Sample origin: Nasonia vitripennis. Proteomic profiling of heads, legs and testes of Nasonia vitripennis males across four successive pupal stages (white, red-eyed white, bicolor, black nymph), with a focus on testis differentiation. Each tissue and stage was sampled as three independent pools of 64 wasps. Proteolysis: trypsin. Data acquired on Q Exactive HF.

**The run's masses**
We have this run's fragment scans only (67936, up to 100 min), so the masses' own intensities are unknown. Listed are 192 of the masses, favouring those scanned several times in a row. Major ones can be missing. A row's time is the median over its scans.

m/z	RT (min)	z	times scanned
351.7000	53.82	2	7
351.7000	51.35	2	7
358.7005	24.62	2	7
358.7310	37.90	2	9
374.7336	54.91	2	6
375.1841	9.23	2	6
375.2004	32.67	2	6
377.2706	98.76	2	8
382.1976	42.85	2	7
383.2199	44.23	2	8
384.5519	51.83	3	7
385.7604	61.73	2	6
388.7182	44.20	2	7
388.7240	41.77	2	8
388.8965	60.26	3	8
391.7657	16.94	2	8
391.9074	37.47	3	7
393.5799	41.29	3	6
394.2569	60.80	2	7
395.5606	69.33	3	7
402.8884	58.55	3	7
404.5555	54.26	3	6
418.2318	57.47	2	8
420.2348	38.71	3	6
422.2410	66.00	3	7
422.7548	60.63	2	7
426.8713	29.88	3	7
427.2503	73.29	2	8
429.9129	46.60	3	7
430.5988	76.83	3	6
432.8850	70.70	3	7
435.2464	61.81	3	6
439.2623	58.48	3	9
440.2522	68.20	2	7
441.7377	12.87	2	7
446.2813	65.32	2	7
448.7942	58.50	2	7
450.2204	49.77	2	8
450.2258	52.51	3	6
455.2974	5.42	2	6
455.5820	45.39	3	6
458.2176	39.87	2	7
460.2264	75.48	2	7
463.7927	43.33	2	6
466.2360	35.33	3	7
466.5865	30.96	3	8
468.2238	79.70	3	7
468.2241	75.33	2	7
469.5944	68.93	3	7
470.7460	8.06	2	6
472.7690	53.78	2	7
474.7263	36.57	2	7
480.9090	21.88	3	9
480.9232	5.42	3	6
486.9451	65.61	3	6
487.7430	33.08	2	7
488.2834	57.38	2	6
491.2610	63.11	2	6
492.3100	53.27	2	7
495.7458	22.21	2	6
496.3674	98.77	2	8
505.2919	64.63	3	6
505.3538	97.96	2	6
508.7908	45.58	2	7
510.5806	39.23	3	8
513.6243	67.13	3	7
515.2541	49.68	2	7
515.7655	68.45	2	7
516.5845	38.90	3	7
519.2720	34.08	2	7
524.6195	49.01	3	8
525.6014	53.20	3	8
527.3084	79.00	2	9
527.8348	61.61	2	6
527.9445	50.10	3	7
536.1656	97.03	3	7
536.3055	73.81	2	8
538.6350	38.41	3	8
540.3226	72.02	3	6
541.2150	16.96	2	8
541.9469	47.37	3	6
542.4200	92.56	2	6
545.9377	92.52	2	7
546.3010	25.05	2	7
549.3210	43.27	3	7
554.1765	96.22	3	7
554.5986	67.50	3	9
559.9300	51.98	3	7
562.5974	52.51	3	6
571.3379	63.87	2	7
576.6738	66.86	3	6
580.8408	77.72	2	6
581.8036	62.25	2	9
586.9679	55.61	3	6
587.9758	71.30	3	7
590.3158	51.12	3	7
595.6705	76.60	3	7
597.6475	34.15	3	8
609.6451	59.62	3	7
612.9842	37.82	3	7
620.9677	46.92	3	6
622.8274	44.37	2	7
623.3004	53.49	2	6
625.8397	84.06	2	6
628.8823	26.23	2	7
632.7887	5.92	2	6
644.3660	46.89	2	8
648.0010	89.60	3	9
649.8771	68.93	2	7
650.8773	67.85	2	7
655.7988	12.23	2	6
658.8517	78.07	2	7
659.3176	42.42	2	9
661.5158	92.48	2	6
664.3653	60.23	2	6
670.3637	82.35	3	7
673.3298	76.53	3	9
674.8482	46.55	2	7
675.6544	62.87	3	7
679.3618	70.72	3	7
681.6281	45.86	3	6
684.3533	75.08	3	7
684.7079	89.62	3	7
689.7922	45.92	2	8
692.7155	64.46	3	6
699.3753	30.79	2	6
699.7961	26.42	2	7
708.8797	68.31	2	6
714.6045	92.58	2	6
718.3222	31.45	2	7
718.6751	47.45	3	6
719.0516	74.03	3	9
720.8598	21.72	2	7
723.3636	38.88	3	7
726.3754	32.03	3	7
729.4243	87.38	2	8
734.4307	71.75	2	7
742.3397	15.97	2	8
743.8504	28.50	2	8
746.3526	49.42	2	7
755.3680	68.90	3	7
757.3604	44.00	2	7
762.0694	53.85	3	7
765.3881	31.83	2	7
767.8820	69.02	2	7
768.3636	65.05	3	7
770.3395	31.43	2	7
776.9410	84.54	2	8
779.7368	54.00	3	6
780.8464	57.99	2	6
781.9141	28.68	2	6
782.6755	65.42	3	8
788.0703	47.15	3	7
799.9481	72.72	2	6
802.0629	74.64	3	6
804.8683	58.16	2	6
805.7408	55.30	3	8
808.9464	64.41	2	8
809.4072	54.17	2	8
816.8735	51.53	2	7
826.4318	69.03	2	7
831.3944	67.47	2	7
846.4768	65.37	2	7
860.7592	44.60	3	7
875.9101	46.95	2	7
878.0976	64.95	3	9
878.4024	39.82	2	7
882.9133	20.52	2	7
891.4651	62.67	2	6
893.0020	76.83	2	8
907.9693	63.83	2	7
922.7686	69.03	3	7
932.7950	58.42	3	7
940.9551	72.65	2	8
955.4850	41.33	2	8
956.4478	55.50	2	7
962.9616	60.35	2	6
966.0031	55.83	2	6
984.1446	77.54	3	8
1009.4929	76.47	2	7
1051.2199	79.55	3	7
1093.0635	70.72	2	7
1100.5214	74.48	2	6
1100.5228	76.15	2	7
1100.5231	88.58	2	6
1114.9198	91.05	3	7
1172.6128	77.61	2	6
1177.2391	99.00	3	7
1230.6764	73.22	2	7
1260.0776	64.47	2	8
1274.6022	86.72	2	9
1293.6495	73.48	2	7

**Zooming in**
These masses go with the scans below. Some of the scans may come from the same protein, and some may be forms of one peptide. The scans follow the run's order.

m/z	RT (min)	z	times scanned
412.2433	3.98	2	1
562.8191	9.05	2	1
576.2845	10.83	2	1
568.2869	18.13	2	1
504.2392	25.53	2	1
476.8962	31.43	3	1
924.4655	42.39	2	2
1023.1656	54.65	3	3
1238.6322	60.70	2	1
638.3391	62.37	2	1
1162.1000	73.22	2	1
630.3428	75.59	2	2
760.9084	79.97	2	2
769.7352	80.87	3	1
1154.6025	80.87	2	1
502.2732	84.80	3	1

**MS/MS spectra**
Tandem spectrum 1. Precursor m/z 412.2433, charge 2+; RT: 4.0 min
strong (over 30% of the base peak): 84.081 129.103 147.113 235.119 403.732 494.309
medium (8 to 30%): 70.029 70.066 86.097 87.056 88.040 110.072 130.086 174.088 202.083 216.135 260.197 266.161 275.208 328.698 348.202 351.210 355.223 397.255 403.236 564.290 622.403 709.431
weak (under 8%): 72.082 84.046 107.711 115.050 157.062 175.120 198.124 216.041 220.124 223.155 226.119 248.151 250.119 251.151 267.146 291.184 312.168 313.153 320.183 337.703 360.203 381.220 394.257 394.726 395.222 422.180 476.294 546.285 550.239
Match: NSKPHIK - firm, 99%
Source protein: Delta-aminolevulinic acid dehydratase (100120866, A0A7M7G5S9)
Fragment annotation:
mz,ion
70.07,immonium P
84.08,immonium K-NH3
86.10,immonium L/I
87.06,a1
110.07,immonium H
129.10,y1-H2O
130.09,y1-NH3
147.11,y1
174.09,a2
198.12,internal-SK-H2O
202.08,b2
216.14,internal-SK
223.16,internal-HI-CO
235.12,internal-PH
251.15,internal-HI
260.20,y2
312.17,b3-H2O
313.15,b3-NH3
348.20,internal-PHI
355.22,y6^2
397.26,y3
403.24,parent-H2O^2
403.73,parent-NH3^2
494.31,y4
546.29,b5-H2O
564.29,b5
622.40,y5
709.43,y6

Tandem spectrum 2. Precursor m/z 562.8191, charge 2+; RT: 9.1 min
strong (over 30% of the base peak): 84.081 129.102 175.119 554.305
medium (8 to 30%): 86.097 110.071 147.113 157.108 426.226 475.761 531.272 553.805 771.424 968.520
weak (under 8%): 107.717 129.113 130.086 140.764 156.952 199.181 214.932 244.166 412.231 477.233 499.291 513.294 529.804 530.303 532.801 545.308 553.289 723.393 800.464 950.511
Match: RALSASHQVR - good, 95%
Source protein: Delta-aminolevulinic acid dehydratase (100120866, A0A7M7G5S9)
Fragment annotation:
mz,ion
86.10,immonium L/I
110.07,immonium H
129.11,a1
157.11,y1-H2O
175.12,y1
426.23,b8^2
475.76,b9^2
499.29,b5
553.81,parent-H2O^2
554.31,parent-NH3^2
723.39,b7
950.51,b9
968.52,y9

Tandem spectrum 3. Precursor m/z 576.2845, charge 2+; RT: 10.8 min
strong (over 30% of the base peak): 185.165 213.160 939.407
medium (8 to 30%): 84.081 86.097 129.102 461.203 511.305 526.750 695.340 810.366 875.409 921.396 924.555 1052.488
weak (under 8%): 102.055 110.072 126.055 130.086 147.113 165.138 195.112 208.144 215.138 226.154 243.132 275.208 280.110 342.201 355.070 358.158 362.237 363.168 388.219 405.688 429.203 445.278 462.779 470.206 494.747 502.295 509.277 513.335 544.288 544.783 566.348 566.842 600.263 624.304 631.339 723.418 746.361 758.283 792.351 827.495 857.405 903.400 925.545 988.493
Match: VLEDADM[Oxidation]SKK - firm, 99%
Source protein: Delta-aminolevulinic acid dehydratase (100120866, A0A7M7G5S9)
Fragment annotation:
mz,ion
84.08,immonium K-NH3
86.10,immonium L/I
102.06,immonium E
129.10,y1-H2O
130.09,y1-NH3
147.11,y1
185.17,a2
213.16,b2
215.14,internal-LE-CO
243.13,internal-LE
275.21,y2
342.20,b3
358.16,internal-LED
362.24,y3
363.17,internal-M[Oxidation]SK
405.69,y7^2
445.28,y4-CH4SO
461.20,y8-H2O^2
470.21,y8^2
494.75,y9-CH4SO^2
509.28,y4
526.75,y9^2
544.29,parent-CH4SO^2
624.30,y5
631.34,y6-CH4SO
695.34,y6
792.35,y7-H2O
810.37,y7
875.41,y8-CH4SO
921.40,y8-H2O
939.41,y8
988.49,y9-CH4SO
1052.49,y9

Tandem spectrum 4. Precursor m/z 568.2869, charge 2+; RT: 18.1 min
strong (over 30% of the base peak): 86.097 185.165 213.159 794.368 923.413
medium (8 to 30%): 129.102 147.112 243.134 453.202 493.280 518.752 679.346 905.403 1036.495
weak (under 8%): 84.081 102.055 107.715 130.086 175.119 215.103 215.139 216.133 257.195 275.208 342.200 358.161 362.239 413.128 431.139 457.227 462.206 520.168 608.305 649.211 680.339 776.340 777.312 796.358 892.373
Against scan 3, this peptide measures about 16.00 Da lighter. Shared peaks include that scan's b2, b3, y1, y2 and y3. Moved by the same mass: scan 3's y4 to 493.28, y5 to 608.31, y6 to 679.35, y7 to 794.37, y8 to 923.41.
Match: VLEDADMSKK - firm, 99%
Source protein: Delta-aminolevulinic acid dehydratase (100120866, A0A7M7G5S9)
Fragment annotation:
mz,ion
84.08,immonium K-NH3
86.10,immonium L/I
102.06,immonium E
129.10,y1-H2O
130.09,y1-NH3
147.11,y1
185.17,a2
213.16,b2
215.14,internal-LE-CO
216.13,internal-SK
243.13,internal-LE
257.20,y2-H2O
275.21,y2
342.20,b3
358.16,internal-LED
362.24,y3
431.14,internal-EDAD
453.20,y8-H2O^2
457.23,b4
462.21,y8^2
493.28,y4
518.75,y9^2
608.31,y5
679.35,y6
794.37,y7
905.40,y8-H2O
923.41,y8
1036.50,y9

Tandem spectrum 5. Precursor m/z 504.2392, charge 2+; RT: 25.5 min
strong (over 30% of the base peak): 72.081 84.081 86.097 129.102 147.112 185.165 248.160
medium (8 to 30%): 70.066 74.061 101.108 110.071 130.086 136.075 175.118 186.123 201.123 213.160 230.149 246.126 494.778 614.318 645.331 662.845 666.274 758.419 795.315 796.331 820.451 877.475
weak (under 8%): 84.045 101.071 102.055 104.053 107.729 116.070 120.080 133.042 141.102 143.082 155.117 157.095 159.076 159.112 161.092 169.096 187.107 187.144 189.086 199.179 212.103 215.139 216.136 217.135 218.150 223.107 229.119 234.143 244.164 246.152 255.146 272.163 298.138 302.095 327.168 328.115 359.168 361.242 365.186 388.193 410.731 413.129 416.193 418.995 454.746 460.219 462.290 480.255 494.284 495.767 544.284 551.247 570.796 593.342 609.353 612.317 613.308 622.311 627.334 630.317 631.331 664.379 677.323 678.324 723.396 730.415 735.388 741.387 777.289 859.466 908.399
Relative to scan 4, this peptide measures about 128.10 Da lighter. Shared peaks include scan 4's b2 and y1. Shifted by that mass: scan 4's y3 to 234.14 (y2 here), y4 to 365.19 (y3 here), y6 to 551.25 (y5 here), y7 to 666.27 (y6 here), y8 to 795.32 (y7 here).
Match: VLEDADMSK - firm, 99%
Source protein: Delta-aminolevulinic acid dehydratase (100120866, A0A7M7G5S9)
Fragment annotation:
mz,ion
72.08,immonium V
84.05,immonium E-H2O
84.08,immonium K-NH3
86.10,immonium L/I
101.11,immonium K
102.06,immonium E
104.05,immonium M
129.10,y1-H2O
130.09,y1-NH3
147.11,y1
185.17,a2
213.16,b2
216.14,y2-H2O
234.14,y2
302.10,internal-DAD
365.19,y3
551.25,y5
666.27,y6
795.32,y7
908.40,y8
Probably co-isolated: KGPNFTITK (2+, m/z 503.29): b2 186.12, y2 248.16, y3 361.24, y4 462.29, b5 544.28, b6 645.33, y6 723.40, b7 758.42, y7 820.45, b8 859.47, y8 877.48

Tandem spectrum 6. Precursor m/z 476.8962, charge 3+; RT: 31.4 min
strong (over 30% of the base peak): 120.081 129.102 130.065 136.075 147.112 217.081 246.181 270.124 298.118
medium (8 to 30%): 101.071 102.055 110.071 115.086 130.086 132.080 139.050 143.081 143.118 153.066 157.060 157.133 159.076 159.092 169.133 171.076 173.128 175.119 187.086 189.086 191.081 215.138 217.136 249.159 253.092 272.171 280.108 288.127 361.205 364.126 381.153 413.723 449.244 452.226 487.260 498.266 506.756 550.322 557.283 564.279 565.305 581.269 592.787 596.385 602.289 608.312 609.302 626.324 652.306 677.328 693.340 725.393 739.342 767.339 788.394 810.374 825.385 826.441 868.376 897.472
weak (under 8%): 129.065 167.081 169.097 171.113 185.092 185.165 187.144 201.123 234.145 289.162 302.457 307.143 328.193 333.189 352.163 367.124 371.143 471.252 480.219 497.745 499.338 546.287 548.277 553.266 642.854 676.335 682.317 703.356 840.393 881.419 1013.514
Match: EWTDATVQHDVK - firm, 99%
Source protein: Delta-aminolevulinic acid dehydratase (100120866, A0A7M7G5S9)
Fragment annotation:
mz,ion
101.07,immonium Q
102.06,a1
110.07,immonium H
129.10,y1-H2O
130.09,y1-NH3
147.11,y1
159.09,immonium W
246.18,y2
298.12,b2-H2O
352.16,internal-HDV
361.21,y3
381.15,internal-QHD
413.72,y7^2
449.24,y8^2
480.22,internal-VQHD
497.75,y9-H2O^2
498.27,y4
506.76,y9^2
548.28,y10-H2O^2
557.28,y10^2
608.31,y5-H2O
609.30,y5-NH3
626.32,y5
725.39,y6
826.44,y7
897.47,y8

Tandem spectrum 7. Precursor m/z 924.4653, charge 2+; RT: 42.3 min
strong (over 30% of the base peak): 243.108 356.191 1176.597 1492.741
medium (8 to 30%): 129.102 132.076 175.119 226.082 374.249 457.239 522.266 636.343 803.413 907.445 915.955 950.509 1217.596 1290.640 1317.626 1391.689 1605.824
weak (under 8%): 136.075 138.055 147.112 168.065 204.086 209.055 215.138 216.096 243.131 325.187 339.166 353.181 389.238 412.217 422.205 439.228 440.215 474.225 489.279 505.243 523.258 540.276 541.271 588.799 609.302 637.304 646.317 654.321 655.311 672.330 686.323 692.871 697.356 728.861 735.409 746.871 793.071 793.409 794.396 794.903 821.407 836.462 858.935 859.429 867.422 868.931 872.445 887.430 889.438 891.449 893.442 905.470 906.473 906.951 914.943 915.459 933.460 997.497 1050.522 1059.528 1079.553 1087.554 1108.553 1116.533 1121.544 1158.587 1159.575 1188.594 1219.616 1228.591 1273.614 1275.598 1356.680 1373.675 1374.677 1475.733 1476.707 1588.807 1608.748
Match: NQLTTNPENTVFDAKR - firm, 99%
Source protein: Delta-aminolevulinic acid dehydratase (100120866, A0A7M7G5S9)
Fragment annotation:
mz,ion
175.12,y1
215.14,internal-LT
216.10,internal-TN
226.08,b2-NH3
243.11,b2
339.17,b3-NH3
356.19,b3
374.25,y3
439.23,b4-H2O
440.22,b4-NH3
457.24,b4
489.28,y4
540.28,y9^2
588.80,y10^2
636.34,y5
637.30,y11-NH3^2
654.32,b6-H2O
672.33,b6
735.41,y6
746.87,y13^2
794.90,y14-NH3^2
803.41,y14^2
836.46,y7
858.94,y15-NH3^2
915.46,parent-H2O^2
915.96,parent-NH3^2
950.51,y8
1079.55,y9
1158.59,y10-H2O
1159.58,y10-NH3
1176.60,y10
1273.61,y11-NH3
1290.64,y11
1373.68,y12-H2O
1391.69,y12
1492.74,y13
1588.81,y14-NH3
1605.82,y14

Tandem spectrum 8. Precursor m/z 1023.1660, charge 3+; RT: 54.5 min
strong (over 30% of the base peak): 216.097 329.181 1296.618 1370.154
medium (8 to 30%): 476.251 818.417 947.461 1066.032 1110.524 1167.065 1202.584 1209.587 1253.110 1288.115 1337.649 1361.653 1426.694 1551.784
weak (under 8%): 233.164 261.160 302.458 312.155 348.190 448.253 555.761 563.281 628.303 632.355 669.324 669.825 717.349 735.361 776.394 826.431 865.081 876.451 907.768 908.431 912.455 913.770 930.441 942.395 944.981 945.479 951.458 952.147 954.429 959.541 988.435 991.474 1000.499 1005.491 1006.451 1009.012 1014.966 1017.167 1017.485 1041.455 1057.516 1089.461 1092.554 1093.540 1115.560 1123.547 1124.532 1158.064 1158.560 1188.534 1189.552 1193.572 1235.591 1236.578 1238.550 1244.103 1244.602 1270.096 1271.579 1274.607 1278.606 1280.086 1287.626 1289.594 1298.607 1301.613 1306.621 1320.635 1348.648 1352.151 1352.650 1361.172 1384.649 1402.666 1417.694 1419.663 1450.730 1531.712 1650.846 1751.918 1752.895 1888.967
Match: SQIFSTASDNQHTVTIQVYEGERPMTK - firm, 99%
Source protein: Delta-aminolevulinic acid dehydratase (100120866, A0A7M7G5S9)
Fragment annotation:
mz,ion
216.10,b2
233.16,internal-IF-CO
261.16,internal-IF
312.16,b3-NH3
329.18,b3
348.19,internal-IFS
448.25,a4
476.25,b4
555.76,y9^2
563.28,b5
632.36,y5
669.32,y11^2
669.83,y11^2+i
717.35,b7-H2O
735.36,b7
776.39,y13^2
818.42,y7
876.45,y15^2
913.77,y24^3
930.44,y8-NH3
944.98,y16^2
945.48,y16^2+i
947.46,y8
1000.50,y17-NH3^2
1009.01,y17^2
1017.17,parent-H2O^3
1017.49,parent-NH3^3
1057.52,y18-NH3^2
1066.03,y18^2
1110.52,y9
1123.55,y19^2
1158.06,y20-H2O^2
1158.56,y20-NH3^2
1167.07,y20^2
1193.57,y21-H2O^2
1202.58,y21^2
1209.59,y10
1244.10,y22-H2O^2
1244.60,y22-NH3^2
1253.11,y22^2
1287.63,b23-H2O^2
1288.12,b23-NH3^2
1296.62,b23^2
1320.64,y11-NH3
1337.65,y11
1361.65,y24-NH3^2
1370.15,y24^2
1417.69,y25-H2O^2
1426.69,y25^2
1450.73,y12
1551.78,y13
1650.85,y14
1888.97,y16

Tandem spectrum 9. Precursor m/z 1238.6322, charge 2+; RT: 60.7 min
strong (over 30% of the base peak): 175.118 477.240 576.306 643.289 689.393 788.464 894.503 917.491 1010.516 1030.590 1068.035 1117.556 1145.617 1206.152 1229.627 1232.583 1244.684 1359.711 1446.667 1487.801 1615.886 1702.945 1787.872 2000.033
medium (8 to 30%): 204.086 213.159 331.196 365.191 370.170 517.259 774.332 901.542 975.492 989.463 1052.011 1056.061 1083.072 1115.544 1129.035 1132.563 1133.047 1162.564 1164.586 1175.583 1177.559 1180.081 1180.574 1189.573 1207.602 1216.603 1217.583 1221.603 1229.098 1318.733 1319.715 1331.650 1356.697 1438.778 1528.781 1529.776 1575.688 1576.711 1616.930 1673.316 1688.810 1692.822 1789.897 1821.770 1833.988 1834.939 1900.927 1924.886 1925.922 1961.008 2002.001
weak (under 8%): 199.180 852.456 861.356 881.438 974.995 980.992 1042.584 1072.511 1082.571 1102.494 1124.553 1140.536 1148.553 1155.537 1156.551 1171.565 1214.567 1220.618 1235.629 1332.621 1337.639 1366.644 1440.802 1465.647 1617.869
Relative to scan 4, this peptide measures about 1340.69 Da heavier. Shared peaks include scan 4's b2. Shifted by that mass, divided by the ion's charge: that scan's y1 to 1487.80 (y14 here), y2 to 1615.89 (y15 here), y3 to 1702.95 (y16 here), y4 to 1833.99 (y17 here), y8^2 to 1132.56 (y21^2 here).
Match: VLEDADMSKKDVDEIVLVGGSTR - firm, 99%
Source protein: Delta-aminolevulinic acid dehydratase (100120866, A0A7M7G5S9)
Fragment annotation:
mz,ion
175.12,y1
213.16,b2
477.24,y5
576.31,y6
643.29,b6
689.39,y7
774.33,b7
788.46,y8
861.36,b8
901.54,y9
917.49,y17^2
975.00,y18^2
975.49,y18^2+i
989.46,b9
1010.52,y19^2
1030.59,y10
1068.04,y20^2
1117.56,b10
1132.56,y21^2
1145.62,y11
1180.08,y22-H2O^2
1180.57,y22-NH3^2
1214.57,b11-H2O
1229.63,parent-H2O^2
1232.58,b11
1244.68,y12
1331.65,b12
1359.71,y13
1446.67,b13
1487.80,y14
1615.89,y15
1688.81,b15
1702.95,y16
1787.87,b16
1833.99,y17
1900.93,b17
2000.03,b18
2002.00,y19-H2O

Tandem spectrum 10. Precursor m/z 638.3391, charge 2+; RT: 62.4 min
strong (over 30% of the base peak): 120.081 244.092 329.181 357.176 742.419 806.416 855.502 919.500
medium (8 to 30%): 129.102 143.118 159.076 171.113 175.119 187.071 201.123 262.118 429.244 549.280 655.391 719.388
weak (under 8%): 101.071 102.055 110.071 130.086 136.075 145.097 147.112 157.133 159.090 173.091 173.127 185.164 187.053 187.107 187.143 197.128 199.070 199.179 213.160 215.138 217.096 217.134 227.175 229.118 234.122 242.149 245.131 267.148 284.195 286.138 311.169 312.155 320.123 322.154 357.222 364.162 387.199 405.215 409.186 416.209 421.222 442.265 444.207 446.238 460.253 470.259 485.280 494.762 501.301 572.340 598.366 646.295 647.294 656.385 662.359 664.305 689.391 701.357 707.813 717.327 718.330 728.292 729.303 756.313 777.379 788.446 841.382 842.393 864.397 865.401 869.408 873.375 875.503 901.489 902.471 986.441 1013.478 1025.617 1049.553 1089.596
Match: DAGIISGLQVM[Oxidation]R - firm, 99%
Source protein: Delta-aminolevulinic acid dehydratase (100120866, A0A7M7G5S9)
Fragment annotation:
mz,ion
101.07,immonium Q
143.12,internal-GI-CO
159.08,a2
171.11,internal-GI
173.13,internal-IS-CO
175.12,y1
187.07,b2
199.18,internal-II-CO
201.12,internal-IS
227.18,internal-II
242.15,internal-LQ
244.09,b3
284.20,internal-GII
322.15,y2
329.18,a4
357.18,b4
357.22,y3-CH4SO
421.22,y3
442.27,a5
460.25,y8^2
470.26,b5
485.28,y4-CH4SO
549.28,y4
598.37,y5-CH4SO
655.39,y6-CH4SO
662.36,y5
719.39,y6
742.42,y7-CH4SO
806.42,y7
855.50,y8-CH4SO
901.49,y8-H2O
902.47,y8-NH3
919.50,y8
1089.60,y10

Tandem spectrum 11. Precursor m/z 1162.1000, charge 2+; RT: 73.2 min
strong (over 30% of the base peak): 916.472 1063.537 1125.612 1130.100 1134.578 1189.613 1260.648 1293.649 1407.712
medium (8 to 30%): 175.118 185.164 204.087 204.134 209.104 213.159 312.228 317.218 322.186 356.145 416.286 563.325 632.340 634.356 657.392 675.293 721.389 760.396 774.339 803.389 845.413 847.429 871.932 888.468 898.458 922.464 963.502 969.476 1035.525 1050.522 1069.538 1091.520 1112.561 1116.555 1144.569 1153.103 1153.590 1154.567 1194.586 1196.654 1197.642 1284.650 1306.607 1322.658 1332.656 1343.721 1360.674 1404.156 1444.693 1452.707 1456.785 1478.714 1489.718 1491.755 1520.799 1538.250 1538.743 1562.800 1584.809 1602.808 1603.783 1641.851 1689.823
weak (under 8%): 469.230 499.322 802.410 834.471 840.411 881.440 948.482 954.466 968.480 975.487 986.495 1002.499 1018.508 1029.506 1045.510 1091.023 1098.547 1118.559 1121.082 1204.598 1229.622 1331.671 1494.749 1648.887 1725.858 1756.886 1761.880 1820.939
Match: VSTSQGDKIFAPEEISAM[Oxidation]VLGK - firm, 99%
Source protein: Delta-aminolevulinic acid dehydratase (100120866, A0A7M7G5S9)
Fragment annotation:
mz,ion
185.16,internal-VL-CO
204.13,y2
213.16,internal-VL
317.22,y3
356.15,internal-PEE
416.29,y4
469.23,internal-PEEI
499.32,y5-CH4SO
563.33,y5
634.36,y6
657.39,y7-CH4SO
675.29,b7
721.39,y7
803.39,b8
834.47,y8
845.41,b16^2
871.93,b17-H2O^2
898.46,b9-H2O
916.47,b9
954.47,b18^2
963.50,y9
1018.51,y19^2
1063.54,b10
1112.56,y21^2
1116.56,b11-H2O
1125.61,y11-CH4SO
1130.10,parent-CH4SO^2
1134.58,b11
1153.10,parent-H2O^2
1153.59,parent-NH3^2
1189.61,y11
1196.65,y12-CH4SO
1260.65,y12
1343.72,y13-CH4SO
1360.67,b13
1407.71,y13
1489.72,b14
1520.80,y14
1602.81,b15
1648.89,y15
1689.82,b16
1820.94,y17

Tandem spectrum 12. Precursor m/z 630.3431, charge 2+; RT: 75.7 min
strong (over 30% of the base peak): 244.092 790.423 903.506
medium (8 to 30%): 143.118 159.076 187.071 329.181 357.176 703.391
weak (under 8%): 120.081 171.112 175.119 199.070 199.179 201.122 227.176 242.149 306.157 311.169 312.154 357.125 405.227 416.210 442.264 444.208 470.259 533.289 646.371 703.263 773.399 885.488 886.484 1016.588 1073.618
Against scan 10, the neutral mass is about 15.99 Da lighter. Recurring here: that scan's b2, b3, b4, b5 and y1. Shifted by that mass: that scan's y2 to 306.16, y3 to 405.23, y4 to 533.29, y5 to 646.37, y6 to 703.39.
Match: DAGIISGLQVMR - firm, 99%
Source protein: Delta-aminolevulinic acid dehydratase (100120866, A0A7M7G5S9)
Fragment annotation:
mz,ion
143.12,internal-GI-CO
159.08,a2
171.11,internal-GI
175.12,y1
187.07,b2
199.18,internal-II-CO
201.12,internal-IS
227.18,internal-II
242.15,internal-LQ
244.09,b3
306.16,y2
329.18,a4
357.18,b4
405.23,y3
442.26,a5
470.26,b5
533.29,y4
646.37,y5
703.39,y6
773.40,y7-NH3
790.42,y7
886.48,y8-NH3
903.51,y8
1016.59,y9
1073.62,y10

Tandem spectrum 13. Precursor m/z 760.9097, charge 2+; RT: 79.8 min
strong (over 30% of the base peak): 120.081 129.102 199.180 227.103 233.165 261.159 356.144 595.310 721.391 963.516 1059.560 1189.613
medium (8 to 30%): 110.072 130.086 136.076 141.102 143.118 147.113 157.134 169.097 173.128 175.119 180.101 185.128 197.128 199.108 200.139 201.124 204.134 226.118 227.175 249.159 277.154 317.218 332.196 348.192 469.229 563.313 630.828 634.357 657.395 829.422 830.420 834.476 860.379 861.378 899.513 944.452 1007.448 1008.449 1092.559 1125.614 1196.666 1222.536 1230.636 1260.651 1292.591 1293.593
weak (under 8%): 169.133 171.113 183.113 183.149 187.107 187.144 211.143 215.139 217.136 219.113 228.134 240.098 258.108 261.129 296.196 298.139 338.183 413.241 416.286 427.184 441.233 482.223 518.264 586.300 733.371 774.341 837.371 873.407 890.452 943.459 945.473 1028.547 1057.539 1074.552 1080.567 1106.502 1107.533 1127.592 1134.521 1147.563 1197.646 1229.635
Against scan 11, this peptide measures about 802.38 Da lighter. The peaks in common include scan 11's y3, y4, y6, y7, y8, y9, y11 and y12. Shifted by that mass: scan 11's b10 to 261.16 (b2 here), b11 to 332.20 (b3 here).
Match: IFAPEEISAM[Oxidation]VLGK - good, 90%
Source protein: Delta-aminolevulinic acid dehydratase (100120866, A0A7M7G5S9)
Fragment annotation:
mz,ion
120.08,immonium F
129.10,y1-H2O
130.09,y1-NH3
141.10,internal-AP-CO
143.12,internal-LG-CO
147.11,y1
169.10,internal-AP
171.11,internal-LG
173.13,internal-IS-CO
183.11,internal-IS-H2O
187.11,y2-NH3
199.11,internal-PE-CO
201.12,internal-IS
204.13,y2
219.11,internal-FA
227.10,internal-PE
233.17,a2
261.16,b2
298.14,internal-APE
317.22,y3
332.20,b3
356.14,internal-PEE
416.29,y4
427.18,internal-APEE
469.23,internal-PEEI
563.31,y11-CH4SO^2
586.30,y11-H2O^2
595.31,y11^2
630.83,y12^2
634.36,y6
657.40,y7-CH4SO
721.39,y7
834.48,y8
899.51,y9-CH4SO
963.52,y9
1074.55,y10-H2O
1092.56,y10
1125.61,y11-CH4SO
1189.61,y11
1260.65,y12

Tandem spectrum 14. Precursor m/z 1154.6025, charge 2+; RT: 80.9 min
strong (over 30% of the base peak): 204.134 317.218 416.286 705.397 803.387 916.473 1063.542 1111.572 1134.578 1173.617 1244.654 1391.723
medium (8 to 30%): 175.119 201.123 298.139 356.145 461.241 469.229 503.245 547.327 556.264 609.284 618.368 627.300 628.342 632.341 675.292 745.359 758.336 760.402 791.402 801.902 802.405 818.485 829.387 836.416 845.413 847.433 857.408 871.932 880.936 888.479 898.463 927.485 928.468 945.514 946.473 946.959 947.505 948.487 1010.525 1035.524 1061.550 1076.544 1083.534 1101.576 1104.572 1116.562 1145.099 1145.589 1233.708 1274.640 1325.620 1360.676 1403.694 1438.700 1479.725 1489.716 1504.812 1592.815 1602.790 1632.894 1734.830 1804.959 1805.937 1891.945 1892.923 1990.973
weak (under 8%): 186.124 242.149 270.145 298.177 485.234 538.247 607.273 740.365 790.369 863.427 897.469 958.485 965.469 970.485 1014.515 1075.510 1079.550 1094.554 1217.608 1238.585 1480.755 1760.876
Match: VSTSQGDKIFAPEEISAMVLGK with an M+1 precursor - firm, 99%
Source protein: Delta-aminolevulinic acid dehydratase (100120866, A0A7M7G5S9)
Fragment annotation:
mz,ion
186.12,y2-H2O
201.12,internal-IS
204.13,y2
270.15,b3-H2O
298.14,internal-APE
317.22,y3
356.15,internal-PEE
416.29,y4
469.23,internal-PEEI
485.23,b5-H2O
503.25,b5
547.33,y5
556.26,internal-PEEIS
618.37,y6
627.30,internal-PEEISA
675.29,b7
705.40,y7
745.36,b14^2
801.90,b15^2
802.41,b15^2+i
803.39,b8
818.49,y8
836.42,b16-H2O^2
845.41,b16^2
871.93,b17-H2O^2
880.94,b17^2
888.48,a9
898.46,b9-H2O
916.47,b9
958.49,y18-NH3^2
1010.53,y19^2
1063.54,b10
1104.57,y21^2
1116.56,b11-H2O
1134.58,b11
1145.10,parent-H2O^2
1145.59,parent-NH3^2
1173.62,y11
1244.65,y12
1360.68,b13
1391.72,y13
1489.72,b14
1504.81,y14
1602.79,b15
1632.89,y15
1760.88,b17
1804.96,y17
1990.97,b19

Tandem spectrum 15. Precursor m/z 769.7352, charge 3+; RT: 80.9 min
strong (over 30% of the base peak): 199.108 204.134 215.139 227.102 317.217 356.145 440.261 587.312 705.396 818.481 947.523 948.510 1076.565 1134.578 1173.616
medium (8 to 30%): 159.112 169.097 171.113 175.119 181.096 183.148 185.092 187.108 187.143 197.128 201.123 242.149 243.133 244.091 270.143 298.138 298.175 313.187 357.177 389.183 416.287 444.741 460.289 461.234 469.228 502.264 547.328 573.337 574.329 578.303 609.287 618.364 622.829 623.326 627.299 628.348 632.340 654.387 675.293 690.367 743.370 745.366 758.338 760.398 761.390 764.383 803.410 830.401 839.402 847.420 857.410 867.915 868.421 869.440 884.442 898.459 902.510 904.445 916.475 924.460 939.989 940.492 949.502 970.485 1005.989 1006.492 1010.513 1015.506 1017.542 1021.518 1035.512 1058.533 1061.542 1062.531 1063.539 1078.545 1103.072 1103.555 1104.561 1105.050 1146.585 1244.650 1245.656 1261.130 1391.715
Compared with scan 11, this peptide measures about 16.00 Da lighter. Recurring here: scan 11's b7, b9, b10, b11, y2, y3 and y4. Moved by the same mass: that scan's y5 to 547.33, y6 to 618.36, y7 to 705.40, y8 to 818.48, y11 to 1173.62.
Match: VSTSQGDKIFAPEEISAMVLGK - firm, 99%
Source protein: Delta-aminolevulinic acid dehydratase (100120866, A0A7M7G5S9)
Fragment annotation:
mz,ion
159.11,y3^2
169.10,b2-H2O
171.11,internal-LG
187.11,b2
199.11,internal-PE-CO
201.12,internal-IS
204.13,y2
215.14,internal-EI-CO
227.10,internal-PE
243.13,internal-EI
270.14,b3-H2O
298.14,internal-APE
317.22,y3
356.15,internal-PEE
357.18,b4-H2O
389.18,internal-SAMV
416.29,y4
460.29,internal-KIFA
469.23,internal-PEEI
547.33,y5
578.30,y11-H2O^2
587.31,y11^2
618.36,y6
622.83,y12^2
623.33,y12^2+i
627.30,internal-PEEISA
675.29,b7
705.40,y7
745.37,b14^2
818.48,y8
898.46,b9-H2O
916.48,b9
947.52,y9
1010.51,y19^2
1063.54,b10
1076.57,y10
1104.56,y21^2
1134.58,b11
1173.62,y11
1244.65,y12
1245.66,y12+i
1391.72,y13

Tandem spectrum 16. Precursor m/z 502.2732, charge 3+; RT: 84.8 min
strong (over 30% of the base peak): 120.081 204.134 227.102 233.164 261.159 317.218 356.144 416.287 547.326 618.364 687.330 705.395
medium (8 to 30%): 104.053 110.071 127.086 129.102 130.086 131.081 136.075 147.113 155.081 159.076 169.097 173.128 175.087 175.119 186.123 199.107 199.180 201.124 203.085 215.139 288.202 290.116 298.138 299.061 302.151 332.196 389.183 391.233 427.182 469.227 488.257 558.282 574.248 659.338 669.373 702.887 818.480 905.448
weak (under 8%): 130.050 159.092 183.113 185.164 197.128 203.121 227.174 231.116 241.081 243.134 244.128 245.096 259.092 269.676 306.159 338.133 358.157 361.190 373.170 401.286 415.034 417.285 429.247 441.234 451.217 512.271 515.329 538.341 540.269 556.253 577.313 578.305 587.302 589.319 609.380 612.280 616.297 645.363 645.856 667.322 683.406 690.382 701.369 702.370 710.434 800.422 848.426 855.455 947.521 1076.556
Compared with scan 13, the neutral mass is about 16.01 Da lighter. Recurring here: that scan's b2, b3, y1, y2, y3 and y4. Shifted by that mass: that scan's y6 to 618.36, y7 to 705.40, y8 to 818.48, y9 to 947.52, y10 to 1076.56.
Match: IFAPEEISAMVLGK - firm, 99%
Source protein: Delta-aminolevulinic acid dehydratase (100120866, A0A7M7G5S9)
Fragment annotation:
mz,ion
104.05,immonium M
120.08,immonium F
129.10,y1-H2O
130.09,y1-NH3
131.08,internal-SA-CO
147.11,y1
159.08,internal-SA
169.10,internal-AP
173.13,internal-IS-CO
183.11,internal-IS-H2O
186.12,y2-H2O
199.11,internal-PE-CO
201.12,internal-IS
203.09,internal-AM
203.12,internal-MV-CO
204.13,y2
215.14,internal-EI-CO
227.10,internal-PE
231.12,internal-MV
233.16,a2
241.08,internal-EE-H2O
243.13,internal-EI
259.09,internal-EE
261.16,b2
290.12,internal-SAM
298.14,internal-APE
302.15,internal-AMV
317.22,y3
332.20,b3
338.13,internal-PEE-H2O
356.14,internal-PEE
389.18,internal-SAMV
416.29,y4
427.18,internal-APEE
429.25,b4
469.23,internal-PEEI
547.33,y5
578.31,y11-H2O^2
618.36,y6
659.34,a6
687.33,b6
705.40,y7
800.42,b7
818.48,y8
947.52,y9
1076.56,y10

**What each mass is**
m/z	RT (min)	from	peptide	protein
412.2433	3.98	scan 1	NSKPHIK	Delta-aminolevulinic acid dehydratase (A0A7M7G5S9)
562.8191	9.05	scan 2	RALSASHQVR	Delta-aminolevulinic acid dehydratase (A0A7M7G5S9)
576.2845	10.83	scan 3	VLEDADM[Oxidation]SKK	Delta-aminolevulinic acid dehydratase (A0A7M7G5S9)
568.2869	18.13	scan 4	VLEDADMSKK	Delta-aminolevulinic acid dehydratase (A0A7M7G5S9)
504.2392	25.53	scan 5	VLEDADMSK	Delta-aminolevulinic acid dehydratase (A0A7M7G5S9)
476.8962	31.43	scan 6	EWTDATVQHDVK	Delta-aminolevulinic acid dehydratase (A0A7M7G5S9)
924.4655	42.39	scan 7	NQLTTNPENTVFDAKR	Delta-aminolevulinic acid dehydratase (A0A7M7G5S9)
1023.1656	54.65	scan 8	SQIFSTASDNQHTVTIQVYEGERPMTK	Delta-aminolevulinic acid dehydratase (A0A7M7G5S9)
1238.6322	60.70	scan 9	VLEDADMSKKDVDEIVLVGGSTR	Delta-aminolevulinic acid dehydratase (A0A7M7G5S9)
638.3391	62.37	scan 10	DAGIISGLQVM[Oxidation]R	Delta-aminolevulinic acid dehydratase (A0A7M7G5S9)
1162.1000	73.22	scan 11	VSTSQGDKIFAPEEISAM[Oxidation]VLGK	Delta-aminolevulinic acid dehydratase (A0A7M7G5S9)
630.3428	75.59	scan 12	DAGIISGLQVMR	Delta-aminolevulinic acid dehydratase (A0A7M7G5S9)
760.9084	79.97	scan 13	IFAPEEISAM[Oxidation]VLGK	Delta-aminolevulinic acid dehydratase (A0A7M7G5S9)
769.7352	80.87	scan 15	VSTSQGDKIFAPEEISAMVLGK	Delta-aminolevulinic acid dehydratase (A0A7M7G5S9)
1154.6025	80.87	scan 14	VSTSQGDKIFAPEEISAMVLGK with an M+1 precursor	Delta-aminolevulinic acid dehydratase (A0A7M7G5S9)
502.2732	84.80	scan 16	IFAPEEISAMVLGK	Delta-aminolevulinic acid dehydratase (A0A7M7G5S9)

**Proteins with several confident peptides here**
- Scans 1, 2, 3, 4, 5, 6, 7, 8, 9, 10, 11, 12, 13, 14, 15 and 16: 11 peptides of Delta-aminolevulinic acid dehydratase (100120866, A0A7M7G5S9). These scans cover residues 389-404, 409-420, 430-458, 492-503, 603-612, 651-673 and 754-780 of its 964 residues.